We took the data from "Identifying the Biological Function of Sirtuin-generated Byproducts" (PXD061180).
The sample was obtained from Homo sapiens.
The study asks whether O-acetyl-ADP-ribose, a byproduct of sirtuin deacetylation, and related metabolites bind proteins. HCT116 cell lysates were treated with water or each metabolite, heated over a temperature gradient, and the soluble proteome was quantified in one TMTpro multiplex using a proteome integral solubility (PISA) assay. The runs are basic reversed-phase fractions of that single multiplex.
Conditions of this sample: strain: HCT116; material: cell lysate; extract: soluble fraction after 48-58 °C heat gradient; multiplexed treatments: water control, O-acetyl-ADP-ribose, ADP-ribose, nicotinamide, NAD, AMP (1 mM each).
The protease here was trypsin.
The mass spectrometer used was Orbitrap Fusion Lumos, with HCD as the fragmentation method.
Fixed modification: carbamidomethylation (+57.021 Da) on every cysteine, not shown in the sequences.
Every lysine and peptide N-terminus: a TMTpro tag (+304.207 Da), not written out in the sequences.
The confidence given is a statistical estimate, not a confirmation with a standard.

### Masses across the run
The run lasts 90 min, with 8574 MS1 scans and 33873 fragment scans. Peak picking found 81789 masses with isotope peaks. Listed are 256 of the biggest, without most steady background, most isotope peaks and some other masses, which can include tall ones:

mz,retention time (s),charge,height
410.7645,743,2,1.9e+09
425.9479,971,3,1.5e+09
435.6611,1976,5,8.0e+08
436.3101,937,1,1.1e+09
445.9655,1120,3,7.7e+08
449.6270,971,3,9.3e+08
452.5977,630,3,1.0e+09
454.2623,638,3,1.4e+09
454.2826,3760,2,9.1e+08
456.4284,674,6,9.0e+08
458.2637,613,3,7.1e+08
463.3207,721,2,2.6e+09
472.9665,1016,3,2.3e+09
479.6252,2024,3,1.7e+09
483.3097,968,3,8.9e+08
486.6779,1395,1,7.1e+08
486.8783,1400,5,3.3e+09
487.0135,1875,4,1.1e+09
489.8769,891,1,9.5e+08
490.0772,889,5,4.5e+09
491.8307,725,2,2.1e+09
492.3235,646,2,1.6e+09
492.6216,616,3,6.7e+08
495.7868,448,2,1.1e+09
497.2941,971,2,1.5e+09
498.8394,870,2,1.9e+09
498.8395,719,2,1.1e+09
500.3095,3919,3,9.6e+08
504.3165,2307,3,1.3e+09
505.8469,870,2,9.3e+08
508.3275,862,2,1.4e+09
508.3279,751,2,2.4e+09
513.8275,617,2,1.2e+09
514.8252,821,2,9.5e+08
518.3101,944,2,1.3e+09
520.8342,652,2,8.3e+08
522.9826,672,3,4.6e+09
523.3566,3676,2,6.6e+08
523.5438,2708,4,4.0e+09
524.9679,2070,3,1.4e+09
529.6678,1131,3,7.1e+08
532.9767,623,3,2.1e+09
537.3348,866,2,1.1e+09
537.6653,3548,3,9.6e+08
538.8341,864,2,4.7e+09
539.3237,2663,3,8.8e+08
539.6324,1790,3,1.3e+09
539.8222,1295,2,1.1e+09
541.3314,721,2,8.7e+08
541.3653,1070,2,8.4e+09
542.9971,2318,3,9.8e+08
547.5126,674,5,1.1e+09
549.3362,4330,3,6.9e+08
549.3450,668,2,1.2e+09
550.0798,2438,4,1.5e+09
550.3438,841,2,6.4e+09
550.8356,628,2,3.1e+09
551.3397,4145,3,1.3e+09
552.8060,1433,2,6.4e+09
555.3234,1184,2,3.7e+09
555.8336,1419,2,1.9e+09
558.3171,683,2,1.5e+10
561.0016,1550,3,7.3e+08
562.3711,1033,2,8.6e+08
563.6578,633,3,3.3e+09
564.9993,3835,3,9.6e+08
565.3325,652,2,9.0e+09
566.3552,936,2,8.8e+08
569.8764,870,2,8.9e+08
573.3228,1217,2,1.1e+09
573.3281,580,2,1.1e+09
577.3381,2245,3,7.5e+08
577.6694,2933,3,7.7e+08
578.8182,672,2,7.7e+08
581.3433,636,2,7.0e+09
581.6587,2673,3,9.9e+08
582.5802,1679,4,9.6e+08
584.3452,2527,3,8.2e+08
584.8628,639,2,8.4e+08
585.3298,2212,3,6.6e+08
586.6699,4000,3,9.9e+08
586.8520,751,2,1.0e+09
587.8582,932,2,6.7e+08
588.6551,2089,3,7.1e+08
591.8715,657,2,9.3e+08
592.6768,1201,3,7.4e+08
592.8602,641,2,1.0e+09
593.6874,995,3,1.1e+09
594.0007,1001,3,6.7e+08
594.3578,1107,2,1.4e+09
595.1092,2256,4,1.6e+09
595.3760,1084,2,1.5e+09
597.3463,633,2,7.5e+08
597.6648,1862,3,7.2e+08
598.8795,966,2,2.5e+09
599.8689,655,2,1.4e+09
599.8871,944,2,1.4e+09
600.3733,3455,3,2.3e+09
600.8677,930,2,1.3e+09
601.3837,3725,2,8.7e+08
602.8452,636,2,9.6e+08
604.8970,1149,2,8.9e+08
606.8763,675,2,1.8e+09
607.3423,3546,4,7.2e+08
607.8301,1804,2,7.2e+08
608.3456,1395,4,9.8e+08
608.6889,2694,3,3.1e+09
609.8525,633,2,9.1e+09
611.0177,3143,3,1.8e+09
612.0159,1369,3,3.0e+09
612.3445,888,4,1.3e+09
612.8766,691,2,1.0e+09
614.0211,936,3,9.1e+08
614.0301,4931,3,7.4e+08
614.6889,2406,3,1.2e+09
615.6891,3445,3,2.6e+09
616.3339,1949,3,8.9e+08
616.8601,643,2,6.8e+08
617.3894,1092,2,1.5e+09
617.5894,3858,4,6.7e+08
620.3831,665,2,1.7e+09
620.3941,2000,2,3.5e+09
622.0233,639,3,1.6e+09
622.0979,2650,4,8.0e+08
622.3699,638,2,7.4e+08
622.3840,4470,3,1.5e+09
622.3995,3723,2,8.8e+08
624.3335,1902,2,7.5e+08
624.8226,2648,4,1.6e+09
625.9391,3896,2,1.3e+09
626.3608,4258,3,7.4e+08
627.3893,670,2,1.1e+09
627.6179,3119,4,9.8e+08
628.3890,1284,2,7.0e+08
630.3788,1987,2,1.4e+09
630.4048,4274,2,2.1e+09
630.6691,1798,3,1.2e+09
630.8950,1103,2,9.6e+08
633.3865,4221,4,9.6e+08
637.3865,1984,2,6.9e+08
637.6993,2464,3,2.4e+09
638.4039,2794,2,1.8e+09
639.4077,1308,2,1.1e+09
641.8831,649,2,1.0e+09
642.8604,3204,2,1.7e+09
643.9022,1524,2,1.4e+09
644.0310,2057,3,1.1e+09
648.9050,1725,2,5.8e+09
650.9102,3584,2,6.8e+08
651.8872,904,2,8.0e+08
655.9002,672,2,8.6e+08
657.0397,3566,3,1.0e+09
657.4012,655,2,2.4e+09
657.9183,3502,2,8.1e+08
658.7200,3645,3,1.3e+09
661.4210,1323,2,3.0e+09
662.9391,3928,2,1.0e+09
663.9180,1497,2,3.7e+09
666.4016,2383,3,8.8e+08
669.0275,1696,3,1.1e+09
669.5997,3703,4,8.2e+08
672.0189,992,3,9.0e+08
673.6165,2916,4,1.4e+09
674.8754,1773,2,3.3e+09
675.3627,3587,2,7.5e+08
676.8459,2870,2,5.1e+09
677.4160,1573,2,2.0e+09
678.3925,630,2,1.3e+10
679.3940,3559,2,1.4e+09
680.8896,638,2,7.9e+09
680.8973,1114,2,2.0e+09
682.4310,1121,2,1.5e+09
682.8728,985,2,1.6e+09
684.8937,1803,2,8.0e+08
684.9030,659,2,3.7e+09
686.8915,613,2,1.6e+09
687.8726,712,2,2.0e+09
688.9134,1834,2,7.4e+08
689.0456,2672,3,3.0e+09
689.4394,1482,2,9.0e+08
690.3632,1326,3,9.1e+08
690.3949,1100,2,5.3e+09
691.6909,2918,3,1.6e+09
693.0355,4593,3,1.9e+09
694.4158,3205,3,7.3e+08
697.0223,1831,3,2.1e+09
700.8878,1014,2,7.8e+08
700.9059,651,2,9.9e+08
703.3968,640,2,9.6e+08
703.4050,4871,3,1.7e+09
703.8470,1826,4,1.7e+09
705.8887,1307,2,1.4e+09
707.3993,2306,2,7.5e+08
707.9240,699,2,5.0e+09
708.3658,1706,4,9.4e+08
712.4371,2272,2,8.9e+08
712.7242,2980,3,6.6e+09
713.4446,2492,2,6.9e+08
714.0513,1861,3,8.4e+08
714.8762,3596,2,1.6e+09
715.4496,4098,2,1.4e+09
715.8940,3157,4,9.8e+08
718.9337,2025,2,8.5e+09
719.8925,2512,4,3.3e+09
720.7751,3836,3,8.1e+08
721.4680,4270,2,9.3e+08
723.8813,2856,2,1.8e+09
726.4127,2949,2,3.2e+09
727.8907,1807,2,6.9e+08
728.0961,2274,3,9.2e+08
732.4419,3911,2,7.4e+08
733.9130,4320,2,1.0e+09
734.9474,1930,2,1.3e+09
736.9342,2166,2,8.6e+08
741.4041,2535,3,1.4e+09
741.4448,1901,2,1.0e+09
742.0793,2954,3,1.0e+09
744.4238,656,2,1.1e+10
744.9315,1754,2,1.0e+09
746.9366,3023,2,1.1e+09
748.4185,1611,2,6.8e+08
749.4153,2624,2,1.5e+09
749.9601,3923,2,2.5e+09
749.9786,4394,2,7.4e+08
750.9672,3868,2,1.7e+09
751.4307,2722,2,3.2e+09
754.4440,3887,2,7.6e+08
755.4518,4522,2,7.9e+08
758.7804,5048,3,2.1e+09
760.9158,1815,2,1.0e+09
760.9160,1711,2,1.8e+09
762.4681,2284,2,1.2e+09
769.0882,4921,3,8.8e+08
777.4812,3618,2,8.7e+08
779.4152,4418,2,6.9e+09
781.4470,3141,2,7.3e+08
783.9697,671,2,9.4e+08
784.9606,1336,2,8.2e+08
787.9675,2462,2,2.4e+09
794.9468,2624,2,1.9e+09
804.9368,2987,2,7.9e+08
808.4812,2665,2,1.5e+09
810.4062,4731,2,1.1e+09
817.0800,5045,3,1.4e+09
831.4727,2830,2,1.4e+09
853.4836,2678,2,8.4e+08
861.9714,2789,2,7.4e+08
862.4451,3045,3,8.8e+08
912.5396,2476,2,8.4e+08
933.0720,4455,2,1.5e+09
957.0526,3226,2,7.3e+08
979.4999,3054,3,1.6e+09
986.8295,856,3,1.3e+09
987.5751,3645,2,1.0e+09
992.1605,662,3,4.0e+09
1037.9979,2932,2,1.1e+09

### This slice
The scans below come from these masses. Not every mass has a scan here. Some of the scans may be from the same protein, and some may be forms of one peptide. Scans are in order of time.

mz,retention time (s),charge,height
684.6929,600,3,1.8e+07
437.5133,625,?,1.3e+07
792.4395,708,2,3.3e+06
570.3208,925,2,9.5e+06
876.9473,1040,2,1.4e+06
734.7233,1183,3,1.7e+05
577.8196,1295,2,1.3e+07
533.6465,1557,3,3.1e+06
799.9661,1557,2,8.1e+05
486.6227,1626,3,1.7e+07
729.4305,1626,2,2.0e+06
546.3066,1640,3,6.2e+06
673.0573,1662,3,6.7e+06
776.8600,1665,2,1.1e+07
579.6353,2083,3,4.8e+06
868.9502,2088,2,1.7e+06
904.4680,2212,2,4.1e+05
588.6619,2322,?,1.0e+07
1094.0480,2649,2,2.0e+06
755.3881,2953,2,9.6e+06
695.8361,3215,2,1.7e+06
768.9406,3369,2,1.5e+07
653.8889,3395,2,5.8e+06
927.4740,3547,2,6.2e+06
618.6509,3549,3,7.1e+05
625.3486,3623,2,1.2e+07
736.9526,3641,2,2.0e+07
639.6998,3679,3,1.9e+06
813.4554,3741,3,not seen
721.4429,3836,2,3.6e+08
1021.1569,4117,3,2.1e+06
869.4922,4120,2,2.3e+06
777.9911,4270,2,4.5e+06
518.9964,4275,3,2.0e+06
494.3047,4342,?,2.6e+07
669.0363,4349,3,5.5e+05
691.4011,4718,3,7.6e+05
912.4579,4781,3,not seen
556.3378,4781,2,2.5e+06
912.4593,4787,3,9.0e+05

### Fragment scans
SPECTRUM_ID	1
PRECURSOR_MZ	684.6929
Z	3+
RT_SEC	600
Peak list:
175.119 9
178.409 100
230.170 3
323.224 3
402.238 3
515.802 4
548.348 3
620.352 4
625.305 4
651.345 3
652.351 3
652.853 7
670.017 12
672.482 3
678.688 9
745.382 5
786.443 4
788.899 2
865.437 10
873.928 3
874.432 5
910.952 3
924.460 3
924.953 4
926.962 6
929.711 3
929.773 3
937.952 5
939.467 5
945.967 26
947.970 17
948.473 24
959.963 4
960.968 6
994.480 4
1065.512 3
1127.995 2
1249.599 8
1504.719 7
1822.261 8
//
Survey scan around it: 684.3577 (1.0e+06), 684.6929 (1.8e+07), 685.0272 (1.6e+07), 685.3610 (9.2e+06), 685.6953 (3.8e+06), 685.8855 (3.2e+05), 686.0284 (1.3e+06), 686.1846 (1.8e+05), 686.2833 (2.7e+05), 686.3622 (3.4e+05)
Rank 1: SRPGTPSAEGGSTSSTLR - high, 99%
From: General transcription factor IIF subunit 1 (GTF2F1, P35269)
Labelled peaks:
mz,ion
175.119,y1
865.437,y9
994.480,y10
1065.512,y11
1249.599,y13
625.305,y13(2+)
1504.719,y16
548.348,b2
402.238,b5(2+)
651.345,b11(2+)
745.382,b13(2+)
788.899,b14(2+)
786.443,b5-NH3
873.928,b16-H2O(2+)
874.432,b16-NH3(2+)
678.688,prec-H2O(3+)

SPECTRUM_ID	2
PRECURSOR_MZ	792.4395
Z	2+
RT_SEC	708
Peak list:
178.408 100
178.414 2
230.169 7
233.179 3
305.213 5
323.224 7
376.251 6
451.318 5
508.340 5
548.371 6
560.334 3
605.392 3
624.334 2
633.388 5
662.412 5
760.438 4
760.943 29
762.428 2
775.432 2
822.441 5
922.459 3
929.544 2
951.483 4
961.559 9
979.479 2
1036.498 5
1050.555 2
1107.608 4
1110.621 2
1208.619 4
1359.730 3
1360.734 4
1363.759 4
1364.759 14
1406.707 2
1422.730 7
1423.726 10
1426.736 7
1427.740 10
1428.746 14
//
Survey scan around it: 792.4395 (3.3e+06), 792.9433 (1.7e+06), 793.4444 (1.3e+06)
Rank 1: ASAVECGGPK - high, 99%
From: Rab-3A-interacting protein (RAB3IP, Q96QF0)
Labelled peaks:
mz,ion
451.318,y1
548.371,y2
605.392,y3
662.412,y4
822.441,y5
951.483,y6
1050.555,y7
1208.619,y9
376.251,b1
633.388,b4
762.428,b5
922.459,b6
979.479,b7
1036.498,b8
305.213,intact tag

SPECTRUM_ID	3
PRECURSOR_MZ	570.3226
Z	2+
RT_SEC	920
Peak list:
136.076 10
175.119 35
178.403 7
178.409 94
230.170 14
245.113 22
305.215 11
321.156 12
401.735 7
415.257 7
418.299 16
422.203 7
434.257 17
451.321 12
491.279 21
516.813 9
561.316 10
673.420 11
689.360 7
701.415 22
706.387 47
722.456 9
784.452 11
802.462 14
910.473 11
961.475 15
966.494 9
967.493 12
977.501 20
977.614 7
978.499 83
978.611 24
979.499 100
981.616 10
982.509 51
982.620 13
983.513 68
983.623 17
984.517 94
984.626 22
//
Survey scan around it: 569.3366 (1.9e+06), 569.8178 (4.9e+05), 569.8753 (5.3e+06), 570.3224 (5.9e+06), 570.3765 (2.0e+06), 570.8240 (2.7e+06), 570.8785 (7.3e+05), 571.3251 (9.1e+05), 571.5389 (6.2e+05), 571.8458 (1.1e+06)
Rank 1: EGPLTYR - high, 99%
From: Paladin (PALD1, Q9ULE6)
Labelled peaks:
mz,ion
175.119,y1
706.387,y6
434.257,b1
491.279,b2
701.415,b4
802.462,b5
321.156,y2-NH3
422.203,y3-NH3
689.360,y6-NH3
784.452,b5-H2O
673.420,a4
561.316,prec-H2O(2+)
136.076,imm Y
305.215,intact tag

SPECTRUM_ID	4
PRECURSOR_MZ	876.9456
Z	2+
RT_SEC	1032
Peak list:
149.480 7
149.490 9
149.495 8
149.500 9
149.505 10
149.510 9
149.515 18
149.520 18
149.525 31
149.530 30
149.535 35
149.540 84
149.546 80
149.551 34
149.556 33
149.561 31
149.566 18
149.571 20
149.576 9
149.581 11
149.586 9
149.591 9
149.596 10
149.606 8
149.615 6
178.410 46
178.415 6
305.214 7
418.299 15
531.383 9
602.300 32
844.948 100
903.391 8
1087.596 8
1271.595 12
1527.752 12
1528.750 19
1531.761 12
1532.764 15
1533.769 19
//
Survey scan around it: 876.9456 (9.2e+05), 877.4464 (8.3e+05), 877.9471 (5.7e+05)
Rank 1: LLQTM(+15.99)EDQGNQR - low, 45%
From: Importin-5 (IPO5, O00410), if the peptide is right
Labelled peaks:
mz,ion
602.300,y5
418.299,b1
531.383,b2
1271.595,y11-CH4SO
1087.596,b7-CH4SO
844.948,prec-CH4SO(2+)
305.214,intact tag

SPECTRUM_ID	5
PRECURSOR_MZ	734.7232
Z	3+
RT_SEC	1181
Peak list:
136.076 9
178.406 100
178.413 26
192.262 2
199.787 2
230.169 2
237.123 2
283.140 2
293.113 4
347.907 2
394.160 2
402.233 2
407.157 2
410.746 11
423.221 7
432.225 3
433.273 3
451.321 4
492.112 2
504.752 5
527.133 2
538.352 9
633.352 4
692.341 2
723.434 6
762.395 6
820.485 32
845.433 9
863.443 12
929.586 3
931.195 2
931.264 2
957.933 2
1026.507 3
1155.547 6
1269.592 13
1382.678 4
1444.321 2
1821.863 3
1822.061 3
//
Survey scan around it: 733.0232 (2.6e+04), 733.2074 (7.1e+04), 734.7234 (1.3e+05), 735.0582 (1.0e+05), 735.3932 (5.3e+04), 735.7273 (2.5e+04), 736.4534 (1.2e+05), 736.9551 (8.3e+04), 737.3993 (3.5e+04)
Rank 1: QAEETYENIPGQSK - high, 99%
From: Importin-5 (IPO5, O00410)
Labelled peaks:
mz,ion
451.321,y1
538.352,y2
723.434,y4
820.485,y5
410.746,y5(2+)
433.273,b1
633.352,b3
762.395,b4
863.443,b5
1026.507,b6
1155.547,b7
1269.592,b8
1382.678,b9
402.233,y5-NH3(2+)
845.433,b5-H2O
283.140,internal PGQ
293.113,internal YE
394.160,internal ETY
407.157,internal YEN
136.076,imm Y

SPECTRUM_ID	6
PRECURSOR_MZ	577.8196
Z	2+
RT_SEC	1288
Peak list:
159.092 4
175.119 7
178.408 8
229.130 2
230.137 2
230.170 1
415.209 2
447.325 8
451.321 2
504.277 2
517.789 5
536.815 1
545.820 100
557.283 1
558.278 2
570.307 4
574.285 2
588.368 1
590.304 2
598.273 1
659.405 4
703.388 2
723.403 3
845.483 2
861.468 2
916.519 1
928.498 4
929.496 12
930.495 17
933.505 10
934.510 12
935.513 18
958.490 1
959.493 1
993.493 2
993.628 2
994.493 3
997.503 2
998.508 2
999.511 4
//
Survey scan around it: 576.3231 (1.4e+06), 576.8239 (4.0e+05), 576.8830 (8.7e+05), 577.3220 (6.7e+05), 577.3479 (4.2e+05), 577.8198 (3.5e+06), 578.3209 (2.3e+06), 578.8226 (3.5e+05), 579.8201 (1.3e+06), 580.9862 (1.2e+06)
Rank 1: M(+15.99)ISAWAR - fairly high, 85%
From: Importin-5 (IPO5, O00410)
Labelled peaks:
mz,ion
175.119,y1
590.304,y5
703.388,y6
723.403,b4
229.130,y2-NH3
415.209,y3-NH3
588.368,b3-CH4SO
659.405,b4-CH4SO
845.483,b5-CH4SO
916.519,b6-CH4SO
545.820,prec-CH4SO(2+)
159.092,imm W

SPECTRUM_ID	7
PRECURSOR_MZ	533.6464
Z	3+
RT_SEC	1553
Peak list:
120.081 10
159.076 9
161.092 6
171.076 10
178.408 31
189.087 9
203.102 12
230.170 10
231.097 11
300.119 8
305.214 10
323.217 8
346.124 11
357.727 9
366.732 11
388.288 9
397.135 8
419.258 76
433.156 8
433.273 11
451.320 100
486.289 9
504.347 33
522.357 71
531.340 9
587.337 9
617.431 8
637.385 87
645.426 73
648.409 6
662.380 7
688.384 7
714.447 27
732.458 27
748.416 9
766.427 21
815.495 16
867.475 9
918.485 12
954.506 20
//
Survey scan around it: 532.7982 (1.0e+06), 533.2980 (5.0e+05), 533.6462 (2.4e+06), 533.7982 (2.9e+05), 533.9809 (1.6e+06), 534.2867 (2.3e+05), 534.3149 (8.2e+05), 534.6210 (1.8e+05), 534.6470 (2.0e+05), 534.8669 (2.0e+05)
Rank 1: NIISTEDAK - high, 99%
From: Splicing factor C9orf78 (C9orf78, Q9NZ63)
Labelled peaks:
mz,ion
451.320,y1
522.357,y2
637.385,y3
766.427,y4
867.475,y5
954.506,y6
419.258,b1
645.426,b3
732.458,b4
748.416,y4-H2O
714.447,b4-H2O
815.495,b5-H2O
504.347,a2
617.431,a3
161.092,internal ST-CO
171.076,internal ST-H2O
189.087,internal ST
203.102,internal TE-CO
231.097,internal TE
346.124,internal TED
433.156,internal STED
305.214,intact tag

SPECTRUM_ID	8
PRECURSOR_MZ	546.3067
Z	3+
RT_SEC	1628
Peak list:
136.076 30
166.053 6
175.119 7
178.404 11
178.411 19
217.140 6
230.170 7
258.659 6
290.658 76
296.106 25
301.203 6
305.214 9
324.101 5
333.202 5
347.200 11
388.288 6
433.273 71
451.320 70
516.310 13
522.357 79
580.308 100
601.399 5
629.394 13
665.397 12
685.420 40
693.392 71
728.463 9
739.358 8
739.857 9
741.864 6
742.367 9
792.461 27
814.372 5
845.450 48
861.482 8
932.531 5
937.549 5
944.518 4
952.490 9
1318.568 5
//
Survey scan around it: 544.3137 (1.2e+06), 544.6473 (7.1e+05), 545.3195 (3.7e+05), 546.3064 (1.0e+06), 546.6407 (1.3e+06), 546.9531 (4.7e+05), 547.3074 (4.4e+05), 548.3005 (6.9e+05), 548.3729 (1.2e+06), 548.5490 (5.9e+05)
Rank 1: QM(+15.99)LVCYAK - high, 99%
From: Importin-5 (IPO5, O00410)
Labelled peaks:
mz,ion
451.320,y1
522.357,y2
685.420,y3
845.450,y4
944.518,y5
433.273,b1
580.308,b2
693.392,b3
792.461,b4
952.490,b5
516.310,b2-CH4SO
629.394,b3-CH4SO
728.463,b4-CH4SO
665.397,a3
296.106,internal CY-CO
324.101,internal CY
136.076,imm Y
305.214,intact tag

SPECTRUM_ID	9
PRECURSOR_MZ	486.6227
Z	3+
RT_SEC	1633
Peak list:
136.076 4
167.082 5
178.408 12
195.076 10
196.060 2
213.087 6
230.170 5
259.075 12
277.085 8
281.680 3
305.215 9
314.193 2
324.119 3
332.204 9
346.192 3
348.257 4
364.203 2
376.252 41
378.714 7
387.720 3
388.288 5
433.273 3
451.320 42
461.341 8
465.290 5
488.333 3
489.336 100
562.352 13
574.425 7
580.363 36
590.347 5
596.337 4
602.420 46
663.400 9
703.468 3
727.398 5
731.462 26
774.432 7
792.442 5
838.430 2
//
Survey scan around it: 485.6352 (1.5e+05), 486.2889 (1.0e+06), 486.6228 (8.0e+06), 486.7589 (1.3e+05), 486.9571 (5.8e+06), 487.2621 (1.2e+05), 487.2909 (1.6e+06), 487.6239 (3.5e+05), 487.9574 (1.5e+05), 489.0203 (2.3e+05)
Rank 1: ALIEM(+15.99)EK - high, 99%
From: Non-POU domain-containing octamer-binding protein (NONO, Q15233)
Labelled peaks:
mz,ion
451.320,y1
580.363,y2
727.398,y3
364.203,y3(2+)
376.252,b1
489.336,b2
602.420,b3
731.462,b4
562.352,y2-H2O
281.680,y2-H2O(2+)
663.400,y3-CH4SO
332.204,y3-CH4SO(2+)
792.442,y4-CH4SO
838.430,y4-H2O
348.257,a1
461.341,a2
574.425,a3
703.468,a4
465.290,prec-CH4SO(3+)
259.075,internal EM(+15.99)-H2O
277.085,internal EM(+15.99)
305.215,intact tag

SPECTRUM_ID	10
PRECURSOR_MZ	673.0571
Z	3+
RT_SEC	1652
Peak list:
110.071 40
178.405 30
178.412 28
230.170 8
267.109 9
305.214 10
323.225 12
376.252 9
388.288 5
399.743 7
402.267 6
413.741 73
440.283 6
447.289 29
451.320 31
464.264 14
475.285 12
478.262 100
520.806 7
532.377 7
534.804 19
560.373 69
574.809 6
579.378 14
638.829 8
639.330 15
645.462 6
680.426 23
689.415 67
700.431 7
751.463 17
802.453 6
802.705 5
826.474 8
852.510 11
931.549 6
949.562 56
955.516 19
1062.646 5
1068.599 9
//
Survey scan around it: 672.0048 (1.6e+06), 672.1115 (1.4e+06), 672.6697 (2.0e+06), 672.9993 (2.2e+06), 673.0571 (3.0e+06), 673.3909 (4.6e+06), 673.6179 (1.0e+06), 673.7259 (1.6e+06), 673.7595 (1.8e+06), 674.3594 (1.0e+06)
Rank 1: AAIEHELPTATQK - high, 99%
From: Protein phosphatase 1 regulatory subunit 21 (PPP1R21, Q6ZMI0)
Labelled peaks:
mz,ion
451.320,y1
579.378,y2
680.426,y3
751.463,y4
852.510,y5
949.562,y6
475.285,y6(2+)
1062.646,y7
376.252,b1
447.289,b2
560.373,b3
689.415,b4
826.474,b5
413.741,b5(2+)
955.516,b6
478.262,b6(2+)
1068.599,b7
534.804,b7(2+)
931.549,y6-H2O
532.377,a3
267.109,internal EH
110.071,imm H
305.214,intact tag

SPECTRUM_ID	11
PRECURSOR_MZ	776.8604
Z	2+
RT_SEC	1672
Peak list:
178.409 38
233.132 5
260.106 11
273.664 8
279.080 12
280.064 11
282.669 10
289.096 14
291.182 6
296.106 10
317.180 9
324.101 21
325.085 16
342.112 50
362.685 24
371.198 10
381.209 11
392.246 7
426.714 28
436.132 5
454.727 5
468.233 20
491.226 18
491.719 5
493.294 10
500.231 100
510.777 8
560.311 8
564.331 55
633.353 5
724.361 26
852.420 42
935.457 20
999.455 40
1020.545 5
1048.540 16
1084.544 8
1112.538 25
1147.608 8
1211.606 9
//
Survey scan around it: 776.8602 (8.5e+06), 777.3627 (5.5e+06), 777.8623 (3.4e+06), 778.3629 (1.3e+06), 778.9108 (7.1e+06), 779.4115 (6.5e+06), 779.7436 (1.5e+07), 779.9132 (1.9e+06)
Rank 1: STACQM(+15.99)LVCY - high, 99%
From: Importin-5 (IPO5, O00410)
Labelled peaks:
mz,ion
342.112,y2
392.246,b1
493.294,b2
564.331,b3
724.361,b4
852.420,b5
999.455,b6
1112.538,b7
1211.606,b8
324.101,y2-H2O
935.457,b6-CH4SO
1048.540,b7-CH4SO
1147.608,b8-CH4SO
1084.544,a7
436.132,internal CQM(+15.99)

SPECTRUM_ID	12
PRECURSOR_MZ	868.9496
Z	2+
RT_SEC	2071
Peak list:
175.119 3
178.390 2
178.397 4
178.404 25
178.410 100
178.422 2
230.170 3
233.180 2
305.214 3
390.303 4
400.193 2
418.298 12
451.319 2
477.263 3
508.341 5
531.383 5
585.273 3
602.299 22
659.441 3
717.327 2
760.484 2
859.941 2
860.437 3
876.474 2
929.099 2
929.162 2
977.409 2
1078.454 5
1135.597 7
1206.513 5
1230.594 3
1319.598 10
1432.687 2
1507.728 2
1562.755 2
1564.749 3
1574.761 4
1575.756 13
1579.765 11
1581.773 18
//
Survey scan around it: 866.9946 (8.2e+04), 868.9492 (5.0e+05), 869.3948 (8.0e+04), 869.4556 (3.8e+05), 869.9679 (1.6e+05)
Rank 1: LLQTMEDQGNQR - high, 99%
From: Importin-5 (IPO5, O00410)
Labelled peaks:
mz,ion
175.119,y1
602.299,y5
717.327,y6
977.409,y8
1078.454,y9
1206.513,y10
1319.598,y11
418.298,b1
531.383,b2
659.441,b3
760.484,b4
1135.597,b7
400.193,y3-NH3
585.273,y5-NH3
390.303,a1
859.941,prec-H2O(2+)
860.437,prec-NH3(2+)
305.214,intact tag

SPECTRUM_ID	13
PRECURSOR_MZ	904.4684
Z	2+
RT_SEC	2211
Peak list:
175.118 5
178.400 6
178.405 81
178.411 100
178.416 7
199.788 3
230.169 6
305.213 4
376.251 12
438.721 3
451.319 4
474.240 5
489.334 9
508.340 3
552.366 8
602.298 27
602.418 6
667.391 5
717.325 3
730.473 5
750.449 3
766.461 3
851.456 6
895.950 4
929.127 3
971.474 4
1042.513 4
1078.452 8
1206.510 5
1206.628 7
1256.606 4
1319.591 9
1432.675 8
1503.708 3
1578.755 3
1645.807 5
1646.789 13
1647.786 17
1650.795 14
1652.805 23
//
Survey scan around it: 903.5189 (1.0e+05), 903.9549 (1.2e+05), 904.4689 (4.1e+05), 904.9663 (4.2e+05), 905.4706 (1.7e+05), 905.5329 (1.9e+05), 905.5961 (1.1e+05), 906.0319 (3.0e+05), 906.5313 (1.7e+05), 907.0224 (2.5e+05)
Relative to scan 12, this peptide measures about 71.04 Da heavier. Shared peaks include scan 12's y1, y5, y6, y9, y10 and y11. Moved by the same mass: scan 12's b1 to 489.334 (b2 here), b2 to 602.418 (b3 here), b3 to 730.473 (b4 here), b7 to 1206.628 (b8 here).
Rank 1: ALLQTMEDQGNQR - high, 99%
From: Importin-5 (IPO5, O00410)
Labelled peaks:
mz,ion
175.118,y1
474.240,y4
602.298,y5
717.325,y6
1078.452,y9
1206.510,y10
1319.591,y11
1432.675,y12
376.251,b1
489.334,b2
602.418,b3
730.473,b4
1206.628,b8
895.950,prec-NH3(2+)
305.213,intact tag

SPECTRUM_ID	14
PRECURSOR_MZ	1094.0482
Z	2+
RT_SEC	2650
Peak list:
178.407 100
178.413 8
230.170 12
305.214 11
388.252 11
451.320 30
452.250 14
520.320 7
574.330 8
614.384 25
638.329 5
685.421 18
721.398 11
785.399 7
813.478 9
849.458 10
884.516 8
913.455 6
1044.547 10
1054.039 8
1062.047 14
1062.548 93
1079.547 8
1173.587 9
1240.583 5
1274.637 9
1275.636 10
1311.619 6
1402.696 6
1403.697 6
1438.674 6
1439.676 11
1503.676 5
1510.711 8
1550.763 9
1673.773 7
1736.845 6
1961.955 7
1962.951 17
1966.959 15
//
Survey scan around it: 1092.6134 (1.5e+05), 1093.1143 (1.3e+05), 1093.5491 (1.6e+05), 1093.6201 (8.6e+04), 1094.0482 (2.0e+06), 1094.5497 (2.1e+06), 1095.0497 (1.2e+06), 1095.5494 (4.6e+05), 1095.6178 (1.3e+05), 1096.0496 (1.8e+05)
Rank 1: M(+15.99)WFQTECAQAYK - high, 99%
From: N-alpha-acetyltransferase 15, NatA auxiliary subunit (NAA15, Q9BXJ9)
Labelled peaks:
mz,ion
451.320,y1
614.384,y2
685.421,y3
813.478,y4
884.516,y5
1044.547,y6
1173.587,y7
1274.637,y8
1402.696,y9
452.250,b1
638.329,b2
785.399,b3
913.455,b4
574.330,b2-CH4SO
721.398,b3-CH4SO
849.458,b4-CH4SO
1079.547,b6-CH4SO
1438.674,b9-CH4SO
1062.047,prec-CH4SO(2+)
305.214,intact tag
1275.636,y8 13C
1403.697,y9 13C
1439.676,b9-CH4SO 13C

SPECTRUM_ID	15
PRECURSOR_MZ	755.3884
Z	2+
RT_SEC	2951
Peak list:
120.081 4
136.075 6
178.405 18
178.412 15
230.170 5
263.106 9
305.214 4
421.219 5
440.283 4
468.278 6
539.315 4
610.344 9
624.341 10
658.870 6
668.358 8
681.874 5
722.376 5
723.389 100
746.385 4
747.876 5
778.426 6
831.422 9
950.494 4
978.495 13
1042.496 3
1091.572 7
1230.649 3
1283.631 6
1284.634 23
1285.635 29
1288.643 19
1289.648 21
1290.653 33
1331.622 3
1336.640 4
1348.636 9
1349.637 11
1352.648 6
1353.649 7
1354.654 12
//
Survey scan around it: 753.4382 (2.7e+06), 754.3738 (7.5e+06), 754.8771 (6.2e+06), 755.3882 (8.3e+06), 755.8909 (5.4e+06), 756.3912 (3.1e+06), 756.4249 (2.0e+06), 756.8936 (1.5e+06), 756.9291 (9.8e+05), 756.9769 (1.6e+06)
Rank 1: YAEYFLRPM(+15.99) - medium, 80%; else YAEYFLRP(+15.99)M - very low, 20%
The doubt is over which residue is modified.
From: Importin-5 (IPO5, O00410)
Labelled peaks under the best match:
mz,ion
263.106,y2
1042.496,y8
468.278,b1
539.315,b2
668.358,b3
831.422,b4
978.495,b5
1091.572,b6
624.341,b7(2+)
778.426,y6-CH4SO
1230.649,b7-NH3
440.283,a1
950.494,a5
723.389,prec-CH4SO(2+)
746.385,prec-H2O(2+)
120.081,imm F
136.075,imm Y
305.214,intact tag

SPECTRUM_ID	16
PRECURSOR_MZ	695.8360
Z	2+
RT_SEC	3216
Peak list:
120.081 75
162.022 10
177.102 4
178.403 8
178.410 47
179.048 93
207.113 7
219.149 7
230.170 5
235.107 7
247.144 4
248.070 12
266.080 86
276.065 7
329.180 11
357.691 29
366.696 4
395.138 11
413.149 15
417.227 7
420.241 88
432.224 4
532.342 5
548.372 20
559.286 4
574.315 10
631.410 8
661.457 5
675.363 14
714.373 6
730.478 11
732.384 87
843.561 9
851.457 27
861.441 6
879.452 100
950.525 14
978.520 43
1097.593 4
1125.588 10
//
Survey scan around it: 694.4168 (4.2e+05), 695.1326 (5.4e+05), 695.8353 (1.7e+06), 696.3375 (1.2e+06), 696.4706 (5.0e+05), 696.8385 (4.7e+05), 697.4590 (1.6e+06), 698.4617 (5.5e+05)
Rank 1: DPGTGFVFSC - high, 99%
From: Paladin (PALD1, Q9ULE6)
Labelled peaks:
mz,ion
179.048,y1
266.080,y2
413.149,y3
420.241,b1
574.315,b3
675.363,b4
732.384,b5
879.452,b6
978.520,b7
1125.588,b8
248.070,y2-H2O
395.138,y3-H2O
714.373,b5-H2O
861.441,b6-H2O
851.457,a6
950.525,a7
1097.593,a8
207.113,internal FS-CO
219.149,internal FV-CO
235.107,internal FS
247.144,internal FV
559.286,internal PGTGFV
120.081,imm F

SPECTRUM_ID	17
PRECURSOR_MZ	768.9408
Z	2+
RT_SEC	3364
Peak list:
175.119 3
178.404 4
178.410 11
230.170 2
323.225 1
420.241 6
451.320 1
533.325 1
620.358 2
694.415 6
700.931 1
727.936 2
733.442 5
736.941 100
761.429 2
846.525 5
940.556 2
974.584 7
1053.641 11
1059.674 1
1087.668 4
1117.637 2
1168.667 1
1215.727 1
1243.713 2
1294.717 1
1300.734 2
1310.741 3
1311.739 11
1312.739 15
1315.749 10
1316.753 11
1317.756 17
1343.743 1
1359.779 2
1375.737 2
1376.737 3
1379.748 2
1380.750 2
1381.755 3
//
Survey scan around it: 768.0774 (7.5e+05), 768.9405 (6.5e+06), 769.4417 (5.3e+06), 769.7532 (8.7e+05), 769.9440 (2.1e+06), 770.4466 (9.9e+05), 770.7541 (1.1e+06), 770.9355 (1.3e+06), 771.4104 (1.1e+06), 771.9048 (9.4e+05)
Rank 1: DLSLLQIQM(+15.99)R - fairly high, 90%
From: N-alpha-acetyltransferase 15, NatA auxiliary subunit (NAA15, Q9BXJ9) (or a close relative)
Labelled peaks:
mz,ion
175.119,y1
1117.637,y9
420.241,b1
533.325,b2
620.358,b3
733.442,b4
846.525,b5
974.584,b6
1087.668,b7
1215.727,b8
940.556,y8-CH4SO
1053.641,y9-CH4SO
1059.674,a7
736.941,prec-CH4SO(2+)

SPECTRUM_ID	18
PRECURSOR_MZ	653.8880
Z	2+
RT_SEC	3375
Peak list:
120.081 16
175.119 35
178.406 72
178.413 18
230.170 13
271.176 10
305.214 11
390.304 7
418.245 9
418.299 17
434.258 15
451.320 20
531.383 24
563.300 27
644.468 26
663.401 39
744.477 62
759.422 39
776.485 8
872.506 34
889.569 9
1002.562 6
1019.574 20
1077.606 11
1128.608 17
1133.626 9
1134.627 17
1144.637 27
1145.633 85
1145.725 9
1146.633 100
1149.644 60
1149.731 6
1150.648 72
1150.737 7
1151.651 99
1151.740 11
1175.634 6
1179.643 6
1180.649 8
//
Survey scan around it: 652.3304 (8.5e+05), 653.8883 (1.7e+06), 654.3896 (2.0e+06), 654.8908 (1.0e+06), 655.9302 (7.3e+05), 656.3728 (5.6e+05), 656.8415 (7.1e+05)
Rank 1: EEPVLFLR - high, 99%
From: Paladin (PALD1, Q9ULE6)
Labelled peaks:
mz,ion
175.119,y1
744.477,y6
434.258,b1
563.300,b2
759.422,b4
872.506,b5
1019.574,b6
271.176,y2-NH3
418.245,y3-NH3
120.081,imm F
305.214,intact tag

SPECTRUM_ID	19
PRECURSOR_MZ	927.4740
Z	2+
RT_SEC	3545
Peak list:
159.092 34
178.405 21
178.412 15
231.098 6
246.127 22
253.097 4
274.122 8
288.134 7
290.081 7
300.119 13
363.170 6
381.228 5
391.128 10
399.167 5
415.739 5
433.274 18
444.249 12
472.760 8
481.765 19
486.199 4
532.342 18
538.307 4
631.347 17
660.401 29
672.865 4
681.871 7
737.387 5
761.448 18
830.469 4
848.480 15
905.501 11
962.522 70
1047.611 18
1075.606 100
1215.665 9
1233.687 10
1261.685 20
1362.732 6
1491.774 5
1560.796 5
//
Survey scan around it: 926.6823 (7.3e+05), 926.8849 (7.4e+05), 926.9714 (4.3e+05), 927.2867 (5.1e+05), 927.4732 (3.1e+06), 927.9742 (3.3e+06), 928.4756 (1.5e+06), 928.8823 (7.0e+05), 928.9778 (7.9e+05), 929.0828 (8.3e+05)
Rank 1: QVQTSGGLWTECIA - high, 99%
From: Importin-5 (IPO5, O00410)
Labelled peaks:
mz,ion
363.170,y3
433.274,b1
532.342,b2
660.401,b3
761.448,b4
848.480,b5
905.501,b6
962.522,b7
1075.606,b8
1261.685,b9
1362.732,b10
1491.774,b11
830.469,b5-H2O
1047.611,a8
1233.687,a9
231.098,internal TE
246.127,internal CI-CO
274.122,internal CI
288.134,internal WT
290.081,internal EC
391.128,internal TEC
159.092,imm W

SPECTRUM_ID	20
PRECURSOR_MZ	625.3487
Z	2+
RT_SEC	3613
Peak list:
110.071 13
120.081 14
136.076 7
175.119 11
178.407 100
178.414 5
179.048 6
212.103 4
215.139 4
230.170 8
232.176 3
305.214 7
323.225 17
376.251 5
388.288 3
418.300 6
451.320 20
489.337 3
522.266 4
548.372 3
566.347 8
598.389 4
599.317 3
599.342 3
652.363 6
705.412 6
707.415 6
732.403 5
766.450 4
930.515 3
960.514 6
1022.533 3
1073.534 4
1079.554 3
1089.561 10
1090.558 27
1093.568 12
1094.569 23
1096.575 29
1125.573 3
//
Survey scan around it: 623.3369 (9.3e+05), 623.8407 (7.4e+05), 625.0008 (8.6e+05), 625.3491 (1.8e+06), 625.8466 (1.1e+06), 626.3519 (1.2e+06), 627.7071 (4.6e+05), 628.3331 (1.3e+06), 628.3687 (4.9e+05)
Rank 1: none found

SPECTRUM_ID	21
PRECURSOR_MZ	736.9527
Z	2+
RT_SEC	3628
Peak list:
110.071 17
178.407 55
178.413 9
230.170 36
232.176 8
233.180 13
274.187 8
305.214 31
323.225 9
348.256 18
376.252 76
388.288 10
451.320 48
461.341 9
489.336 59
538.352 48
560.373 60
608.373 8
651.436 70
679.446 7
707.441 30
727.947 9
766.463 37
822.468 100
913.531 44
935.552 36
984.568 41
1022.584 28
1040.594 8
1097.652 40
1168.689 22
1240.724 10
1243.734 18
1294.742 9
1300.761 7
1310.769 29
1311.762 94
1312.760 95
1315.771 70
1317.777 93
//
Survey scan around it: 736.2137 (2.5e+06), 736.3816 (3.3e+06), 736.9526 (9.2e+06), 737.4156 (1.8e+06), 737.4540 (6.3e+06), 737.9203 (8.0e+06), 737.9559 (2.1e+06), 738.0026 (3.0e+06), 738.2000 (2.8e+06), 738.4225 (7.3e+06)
Rank 1: ALAFDLSK - high, 99%
From: Protein PAXX (PAXX, Q9BUH6)
Labelled peaks:
mz,ion
451.320,y1
538.352,y2
651.436,y3
766.463,y4
913.531,y5
984.568,y6
1097.652,y7
376.252,b1
489.336,b2
560.373,b3
707.441,b4
822.468,b5
935.552,b6
1022.584,b7
348.256,a1
461.341,a2
679.446,a4
727.947,prec-H2O(2+)
305.214,intact tag

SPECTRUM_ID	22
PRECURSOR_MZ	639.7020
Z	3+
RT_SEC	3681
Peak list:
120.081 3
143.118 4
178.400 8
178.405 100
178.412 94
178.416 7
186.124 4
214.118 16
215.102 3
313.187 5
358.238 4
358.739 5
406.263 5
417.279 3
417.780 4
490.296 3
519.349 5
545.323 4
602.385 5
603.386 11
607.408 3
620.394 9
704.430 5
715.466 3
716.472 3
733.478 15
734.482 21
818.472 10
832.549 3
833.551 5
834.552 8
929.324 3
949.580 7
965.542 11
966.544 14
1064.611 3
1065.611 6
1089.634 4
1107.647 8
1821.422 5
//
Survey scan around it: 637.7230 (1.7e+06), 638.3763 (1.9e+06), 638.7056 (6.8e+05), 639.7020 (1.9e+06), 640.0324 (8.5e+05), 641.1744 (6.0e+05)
Rank 1: no reliable match

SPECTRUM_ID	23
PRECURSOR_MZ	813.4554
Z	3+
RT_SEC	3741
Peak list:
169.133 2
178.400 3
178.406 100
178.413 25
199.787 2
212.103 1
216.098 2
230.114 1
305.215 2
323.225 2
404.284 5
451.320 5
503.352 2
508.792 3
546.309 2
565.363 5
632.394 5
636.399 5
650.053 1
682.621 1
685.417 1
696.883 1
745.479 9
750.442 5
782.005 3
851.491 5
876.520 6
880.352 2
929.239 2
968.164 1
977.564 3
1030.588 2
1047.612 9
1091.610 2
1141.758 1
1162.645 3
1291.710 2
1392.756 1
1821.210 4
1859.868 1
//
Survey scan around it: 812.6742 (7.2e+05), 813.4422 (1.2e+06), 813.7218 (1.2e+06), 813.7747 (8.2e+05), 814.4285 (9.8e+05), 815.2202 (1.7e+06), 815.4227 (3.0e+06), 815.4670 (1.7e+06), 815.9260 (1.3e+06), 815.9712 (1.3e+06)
Rank 1: VVELMTGGAQTPVTNANK - high, 99%
From: Apoptosis-resistant E3 ubiquitin protein ligase 1 (AREL1, O15033)
Labelled peaks:
mz,ion
451.320,y1
565.363,y2
636.399,y3
750.442,y4
851.491,y5
1047.612,y7
404.284,b1
503.352,b2
632.394,b3
745.479,b4
876.520,b5
977.564,b6
1091.610,b8
1162.645,b9
1030.588,y7-NH3
216.098,internal TGG
305.215,intact tag

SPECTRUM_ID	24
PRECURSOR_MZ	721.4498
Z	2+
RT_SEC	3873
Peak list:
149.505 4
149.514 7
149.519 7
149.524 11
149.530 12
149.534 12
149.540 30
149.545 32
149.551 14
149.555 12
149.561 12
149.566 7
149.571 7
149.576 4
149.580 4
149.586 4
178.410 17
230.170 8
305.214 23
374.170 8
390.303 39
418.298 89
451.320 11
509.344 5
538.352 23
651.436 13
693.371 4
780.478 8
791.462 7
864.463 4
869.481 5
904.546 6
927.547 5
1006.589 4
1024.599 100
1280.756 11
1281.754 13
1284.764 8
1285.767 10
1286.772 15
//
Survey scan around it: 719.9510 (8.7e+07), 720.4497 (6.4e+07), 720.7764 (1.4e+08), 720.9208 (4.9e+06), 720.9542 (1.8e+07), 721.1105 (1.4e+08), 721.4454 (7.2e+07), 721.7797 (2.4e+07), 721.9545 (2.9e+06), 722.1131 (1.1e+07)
Rank 1: IPFEISK - high, 99%
From: Beta-mannosidase (MANBA, O00462)
Labelled peaks:
mz,ion
451.320,y1
538.352,y2
651.436,y3
780.478,y4
927.547,y5
1024.599,y6
418.298,b1
791.462,b4
904.546,b5
1006.589,y6-H2O
390.303,a1
374.170,internal PFE
305.214,intact tag

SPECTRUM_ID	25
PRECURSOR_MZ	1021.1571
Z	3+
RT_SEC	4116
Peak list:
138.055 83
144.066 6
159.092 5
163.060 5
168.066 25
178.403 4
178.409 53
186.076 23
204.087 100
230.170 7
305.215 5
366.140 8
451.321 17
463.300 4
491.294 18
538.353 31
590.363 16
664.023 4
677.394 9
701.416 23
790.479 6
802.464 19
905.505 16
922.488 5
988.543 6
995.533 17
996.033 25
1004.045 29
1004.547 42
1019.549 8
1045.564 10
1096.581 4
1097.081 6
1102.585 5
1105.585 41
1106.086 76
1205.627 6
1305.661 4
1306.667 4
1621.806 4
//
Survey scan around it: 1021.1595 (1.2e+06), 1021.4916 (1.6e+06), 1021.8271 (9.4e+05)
Rank 1: WVSLDN(+1054.37)WTYSK - fairly high, 90%
From: Beta-mannosidase (MANBA, O00462)
Labelled peaks:
mz,ion
451.321,y1
538.353,y2
701.416,y3
802.464,y4
988.543,y5
1102.585,y6
491.294,b1
590.363,b2
677.394,b3
790.479,b4
905.505,b5
1019.549,b6
1205.627,b7
1306.667,b8
463.300,a1
138.055,ox HexNAc fragment
144.066,ox HexNAc fragment
168.066,ox HexNAc-2H2O
186.076,ox HexNAc-H2O
204.087,ox HexNAc
366.140,ox HexHexNAc
1004.045,Y0(2+)
1105.585,Y1(2+)
159.092,imm W
305.215,intact tag
1004.547,Y0(2+) 13C
1106.086,Y1(2+) 13C

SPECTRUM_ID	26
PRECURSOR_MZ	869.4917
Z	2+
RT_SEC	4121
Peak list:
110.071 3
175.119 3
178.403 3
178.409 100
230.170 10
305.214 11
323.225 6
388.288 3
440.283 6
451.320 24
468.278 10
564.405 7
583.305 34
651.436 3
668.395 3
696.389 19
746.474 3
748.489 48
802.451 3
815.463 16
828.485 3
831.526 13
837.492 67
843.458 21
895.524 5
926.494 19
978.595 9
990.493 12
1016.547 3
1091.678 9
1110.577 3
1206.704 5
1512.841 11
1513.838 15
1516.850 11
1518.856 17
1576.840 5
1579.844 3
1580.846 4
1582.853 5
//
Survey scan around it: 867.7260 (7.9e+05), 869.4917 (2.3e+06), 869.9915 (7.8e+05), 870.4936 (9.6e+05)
Rank 1: YDLFM(+15.99)PSLK - fairly high, 90%; else YDIFM(+15.99)PSLK - very low, 10%
Leucine and isoleucine cannot be told apart here.
From: Importin-5 (IPO5, O00410) (or a close relative)
Labelled peaks under the best match:
mz,ion
451.320,y1
564.405,y2
651.436,y3
748.489,y4
895.524,y5
468.278,b1
583.305,b2
696.389,b3
843.458,b4
990.493,b5
831.526,y5-CH4SO
978.595,y6-CH4SO
1091.678,y7-CH4SO
1206.704,y8-CH4SO
926.494,b5-CH4SO
1110.577,b7-CH4SO
440.283,a1
668.395,a3
815.463,a4
837.492,prec-CH4SO(2+)
305.214,intact tag

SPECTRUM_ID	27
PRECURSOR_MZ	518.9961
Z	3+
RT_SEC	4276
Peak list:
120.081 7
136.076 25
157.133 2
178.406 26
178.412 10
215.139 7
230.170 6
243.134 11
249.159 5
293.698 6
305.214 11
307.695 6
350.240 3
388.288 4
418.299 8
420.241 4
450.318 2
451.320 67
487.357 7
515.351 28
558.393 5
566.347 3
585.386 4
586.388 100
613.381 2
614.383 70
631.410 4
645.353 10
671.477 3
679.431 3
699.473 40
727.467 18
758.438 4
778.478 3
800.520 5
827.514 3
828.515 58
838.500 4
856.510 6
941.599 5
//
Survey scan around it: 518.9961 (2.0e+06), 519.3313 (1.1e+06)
Rank 1: PIALELYK - high, 99%
From: HBS1-like protein (HBS1L, Q9Y450)
Labelled peaks:
mz,ion
451.320,y1
614.383,y2
307.695,y2(2+)
727.467,y3
856.510,y4
515.351,b2
586.388,b3
699.473,b4
828.515,b5
941.599,b6
838.500,y4-H2O
420.241,y4-NH3(2+)
487.357,a2
558.393,a3
671.477,a4
800.520,a5
215.139,internal LE-CO
243.134,internal LE
136.076,imm Y
305.214,intact tag

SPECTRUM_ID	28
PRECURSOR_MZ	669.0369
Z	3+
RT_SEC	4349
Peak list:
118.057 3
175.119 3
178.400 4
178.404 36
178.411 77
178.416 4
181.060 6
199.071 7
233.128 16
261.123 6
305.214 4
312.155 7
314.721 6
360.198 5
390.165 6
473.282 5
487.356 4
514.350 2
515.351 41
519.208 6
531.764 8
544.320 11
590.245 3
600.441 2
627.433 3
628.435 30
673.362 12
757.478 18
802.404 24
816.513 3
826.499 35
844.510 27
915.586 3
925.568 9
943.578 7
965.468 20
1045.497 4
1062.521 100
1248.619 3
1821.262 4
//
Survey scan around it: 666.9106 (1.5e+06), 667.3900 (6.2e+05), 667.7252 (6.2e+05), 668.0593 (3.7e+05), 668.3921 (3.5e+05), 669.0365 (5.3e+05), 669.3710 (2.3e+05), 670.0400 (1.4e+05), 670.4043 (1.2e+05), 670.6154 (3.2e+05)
Rank 1: PLLESVPYEEALANR - high, 99%
From: Protein phosphatase 1 regulatory subunit 21 (PPP1R21, Q6ZMI0)
Labelled peaks:
mz,ion
175.119,y1
360.198,y3
473.282,y4
544.320,y5
673.362,y6
802.404,y7
965.468,y8
1062.521,y9
531.764,y9(2+)
1248.619,y11
515.351,b2
628.435,b3
757.478,b4
844.510,b5
943.578,b6
1045.497,y9-NH3
826.499,b5-H2O
925.568,b6-H2O
487.356,a2
600.441,a3
816.513,a5
915.586,a6
233.128,internal PY-CO
261.123,internal PY
390.165,internal PYE
519.208,internal PYEE
590.245,internal PYEEA
305.214,intact tag

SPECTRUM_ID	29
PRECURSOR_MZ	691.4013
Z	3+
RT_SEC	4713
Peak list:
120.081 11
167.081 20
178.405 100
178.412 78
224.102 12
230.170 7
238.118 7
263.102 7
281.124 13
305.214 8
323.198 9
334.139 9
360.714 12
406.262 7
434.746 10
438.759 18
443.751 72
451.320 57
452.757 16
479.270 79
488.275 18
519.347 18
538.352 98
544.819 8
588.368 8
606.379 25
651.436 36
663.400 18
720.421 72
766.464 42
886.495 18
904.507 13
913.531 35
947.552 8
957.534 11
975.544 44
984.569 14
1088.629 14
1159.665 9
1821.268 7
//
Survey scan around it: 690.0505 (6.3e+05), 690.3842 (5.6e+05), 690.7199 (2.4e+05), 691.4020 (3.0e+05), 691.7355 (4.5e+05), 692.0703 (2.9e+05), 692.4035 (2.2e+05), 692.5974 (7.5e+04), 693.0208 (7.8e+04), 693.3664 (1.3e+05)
Against scan 21, this peptide measures about 599.29 Da heavier. Shared peaks include scan 21's y1, y2, y3, y4, y5 and y6. Shifted by that mass: that scan's b1 to 975.544 (b8 here), b2 to 1088.629 (b9 here), b3 to 1159.665 (b10 here).
Rank 1: TLSGGPSALAFDLSK - high, 99%
From: Protein PAXX (PAXX, Q9BUH6)
Labelled peaks:
mz,ion
451.320,y1
538.352,y2
651.436,y3
766.464,y4
913.531,y5
984.569,y6
406.262,b1
519.347,b2
606.379,b3
663.400,b4
720.421,b5
904.507,b7
975.544,b8
1088.629,b9
1159.665,b10
588.368,b3-H2O
886.495,b7-H2O
957.534,b8-H2O
947.552,a8
263.102,internal FD
334.139,internal AFD
120.081,imm F
305.214,intact tag

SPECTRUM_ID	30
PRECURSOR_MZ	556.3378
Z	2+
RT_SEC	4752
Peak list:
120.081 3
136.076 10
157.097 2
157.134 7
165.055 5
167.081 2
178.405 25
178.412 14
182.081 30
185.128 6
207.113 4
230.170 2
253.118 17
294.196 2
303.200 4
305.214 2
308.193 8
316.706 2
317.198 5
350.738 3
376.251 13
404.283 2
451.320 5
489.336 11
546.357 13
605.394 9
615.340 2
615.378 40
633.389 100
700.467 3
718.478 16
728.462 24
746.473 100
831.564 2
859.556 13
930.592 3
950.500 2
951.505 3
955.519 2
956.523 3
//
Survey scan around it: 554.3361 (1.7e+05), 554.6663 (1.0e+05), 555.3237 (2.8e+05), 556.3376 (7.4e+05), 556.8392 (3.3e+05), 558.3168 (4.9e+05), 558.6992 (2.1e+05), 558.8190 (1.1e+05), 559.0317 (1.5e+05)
Rank 1: ALGSILAY - high, 99%
From: Paladin (PALD1, Q9ULE6)
Labelled peaks:
mz,ion
182.081,y1
253.118,y2
376.251,b1
489.336,b2
546.357,b3
633.389,b4
746.473,b5
859.556,b6
930.592,b7
615.378,b4-H2O
728.462,b5-H2O
605.394,a4
718.478,a5
831.564,a6
157.134,internal LA-CO
185.128,internal LA
136.076,imm Y
305.214,intact tag

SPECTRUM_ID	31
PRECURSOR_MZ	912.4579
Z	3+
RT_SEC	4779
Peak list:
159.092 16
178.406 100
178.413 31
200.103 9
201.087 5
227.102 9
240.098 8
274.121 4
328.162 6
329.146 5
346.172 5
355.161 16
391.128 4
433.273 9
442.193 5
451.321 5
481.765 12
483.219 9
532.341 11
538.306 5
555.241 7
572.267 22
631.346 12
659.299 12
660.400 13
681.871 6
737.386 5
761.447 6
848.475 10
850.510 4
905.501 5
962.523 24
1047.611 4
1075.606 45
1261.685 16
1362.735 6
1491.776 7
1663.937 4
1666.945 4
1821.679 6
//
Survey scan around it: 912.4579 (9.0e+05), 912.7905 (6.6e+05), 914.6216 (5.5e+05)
Relative to scan 19, the neutral mass is about 881.42 Da heavier. Recurring here: that scan's b4, b5, b6, b7, b8, b9, b10 and b11.
Rank 1: QVQTSGGLWTECIAQLSPEQQA - high, 99%
From: Importin-5 (IPO5, O00410)
Labelled peaks:
mz,ion
346.172,y3
572.267,y5
659.299,y6
433.273,b1
532.341,b2
660.400,b3
761.447,b4
848.475,b5
905.501,b6
962.523,b7
1075.606,b8
1261.685,b9
1362.735,b10
1491.776,b11
200.103,y2-H2O
201.087,y2-NH3
328.162,y3-H2O
329.146,y3-NH3
555.241,y5-NH3
1047.611,a8
227.102,internal PE
274.121,internal CI
355.161,internal PEQ
391.128,internal TEC
442.193,internal SPEQ
483.219,internal PEQQ
159.092,imm W

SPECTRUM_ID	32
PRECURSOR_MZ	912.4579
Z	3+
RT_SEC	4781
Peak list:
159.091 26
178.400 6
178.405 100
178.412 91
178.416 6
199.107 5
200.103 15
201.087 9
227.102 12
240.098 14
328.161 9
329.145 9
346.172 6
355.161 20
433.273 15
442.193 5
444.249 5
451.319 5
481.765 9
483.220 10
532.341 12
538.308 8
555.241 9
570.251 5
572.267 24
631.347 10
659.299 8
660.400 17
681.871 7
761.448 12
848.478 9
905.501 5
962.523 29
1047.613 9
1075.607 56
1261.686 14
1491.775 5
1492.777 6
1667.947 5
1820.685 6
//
Same precursor as scan 31 and at about the same time. Recurring here: that scan's b6, b7, b8, b9, b11, y3, y5 and y6.
Rank 1: QVQTSGGLWTECIAQLSPEQQA - high, 99%
From: Importin-5 (IPO5, O00410)
Labelled peaks:
mz,ion
346.172,y3
572.267,y5
659.299,y6
433.273,b1
532.341,b2
660.400,b3
761.448,b4
848.478,b5
905.501,b6
962.523,b7
1075.607,b8
1261.686,b9
1491.775,b11
200.103,y2-H2O
201.087,y2-NH3
328.161,y3-H2O
329.145,y3-NH3
555.241,y5-NH3
1047.613,a8
199.107,internal PE-CO
227.102,internal PE
355.161,internal PEQ
442.193,internal SPEQ
483.220,internal PEQQ
159.091,imm W
1492.777,b11 13C

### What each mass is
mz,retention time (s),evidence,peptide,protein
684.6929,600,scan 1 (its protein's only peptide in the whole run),SRPGTPSAEGGSTSSTLR,GTF2F1 (rests on one peptide)
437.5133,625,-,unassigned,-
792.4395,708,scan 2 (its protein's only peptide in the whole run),ASAVECGGPK,RAB3IP (rests on one peptide)
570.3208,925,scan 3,EGPLTYR,PALD1
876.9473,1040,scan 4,LLQTM(+15.99)EDQGNQR (only a guess),"IPO5, if the peptide is right"
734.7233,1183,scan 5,QAEETYENIPGQSK,IPO5
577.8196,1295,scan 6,M(+15.99)ISAWAR,IPO5
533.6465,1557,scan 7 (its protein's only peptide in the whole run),NIISTEDAK,C9orf78 (rests on one peptide)
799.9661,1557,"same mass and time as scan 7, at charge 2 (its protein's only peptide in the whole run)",NIISTEDAK,C9orf78 (rests on one peptide)
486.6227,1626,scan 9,ALIEM(+15.99)EK,NONO
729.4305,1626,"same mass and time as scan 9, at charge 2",ALIEM(+15.99)EK,NONO
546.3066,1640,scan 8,QM(+15.99)LVCYAK,IPO5
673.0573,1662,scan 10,AAIEHELPTATQK,PPP1R21
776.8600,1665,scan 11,STACQM(+15.99)LVCY,IPO5
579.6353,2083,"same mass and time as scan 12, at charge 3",LLQTMEDQGNQR,IPO5
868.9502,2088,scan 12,LLQTMEDQGNQR,IPO5
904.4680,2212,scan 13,ALLQTMEDQGNQR,IPO5
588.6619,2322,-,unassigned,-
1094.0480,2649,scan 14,M(+15.99)WFQTECAQAYK,NAA15
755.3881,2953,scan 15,YAEYFLRPM(+15.99) (site uncertain),IPO5
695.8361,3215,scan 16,DPGTGFVFSC,PALD1
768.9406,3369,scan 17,DLSLLQIQM(+15.99)R,NAA15 (or a close relative)
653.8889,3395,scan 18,EEPVLFLR,PALD1
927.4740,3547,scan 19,QVQTSGGLWTECIA,IPO5
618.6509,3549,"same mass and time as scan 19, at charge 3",QVQTSGGLWTECIA,IPO5
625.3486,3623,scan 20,unassigned,-
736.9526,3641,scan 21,ALAFDLSK,PAXX
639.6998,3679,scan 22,unassigned,-
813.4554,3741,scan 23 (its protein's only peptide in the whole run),VVELMTGGAQTPVTNANK,AREL1 (rests on one peptide)
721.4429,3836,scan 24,IPFEISK,MANBA
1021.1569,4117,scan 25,WVSLDN(+1054.37)WTYSK,MANBA
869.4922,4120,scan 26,YDLFM(+15.99)PSLK,IPO5 (or a close relative)
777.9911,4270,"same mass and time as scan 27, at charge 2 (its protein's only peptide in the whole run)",PIALELYK,HBS1L (rests on one peptide)
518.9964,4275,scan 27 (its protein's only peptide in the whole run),PIALELYK,HBS1L (rests on one peptide)
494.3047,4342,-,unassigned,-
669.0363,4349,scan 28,PLLESVPYEEALANR,PPP1R21
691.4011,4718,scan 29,TLSGGPSALAFDLSK,PAXX
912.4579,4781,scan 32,QVQTSGGLWTECIAQLSPEQQA,IPO5
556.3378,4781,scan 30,ALGSILAY,PALD1
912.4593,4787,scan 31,QVQTSGGLWTECIAQLSPEQQA,IPO5

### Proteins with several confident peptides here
- Scans 3, 16, 18 and 30: 4 peptides of Paladin (PALD1, Q9ULE6). These scans cover residues 165-172, 524-531, 593-599 and 652-661 of its 856 residues.
- Scans 5, 6, 8, 11, 12, 13, 15, 19, 26, 31 and 32: 10 peptides of Importin-5 (IPO5, O00410). These scans cover residues 28-41, 445-457, 531-539, 604-610, 679-690, 902-910 and 1067-1088 of its 1097 residues. 1 of the peptides could also come from a close relative. Scan 4 may belong here too.
- Scans 10 and 28: 2 peptides of Protein phosphatase 1 regulatory subunit 21 (PPP1R21, Q6ZMI0). These scans cover residues 449-461 and 534-548 of its 780 residues.
- Scans 14 and 17: 2 peptides of N-alpha-acetyltransferase 15, NatA auxiliary subunit (NAA15, Q9BXJ9). These scans cover residues 119-128 and 485-496 of its 866 residues. 1 of the peptides could also come from a close relative.
- Scans 21 and 29: 2 peptides of Protein PAXX (PAXX, Q9BUH6). These scans cover residues 97-111 of its 204 residues.
- Scans 24 and 25: 2 peptides of Beta-mannosidase (MANBA, O00462). These scans cover residues 72-82 and 86-92 of its 879 residues.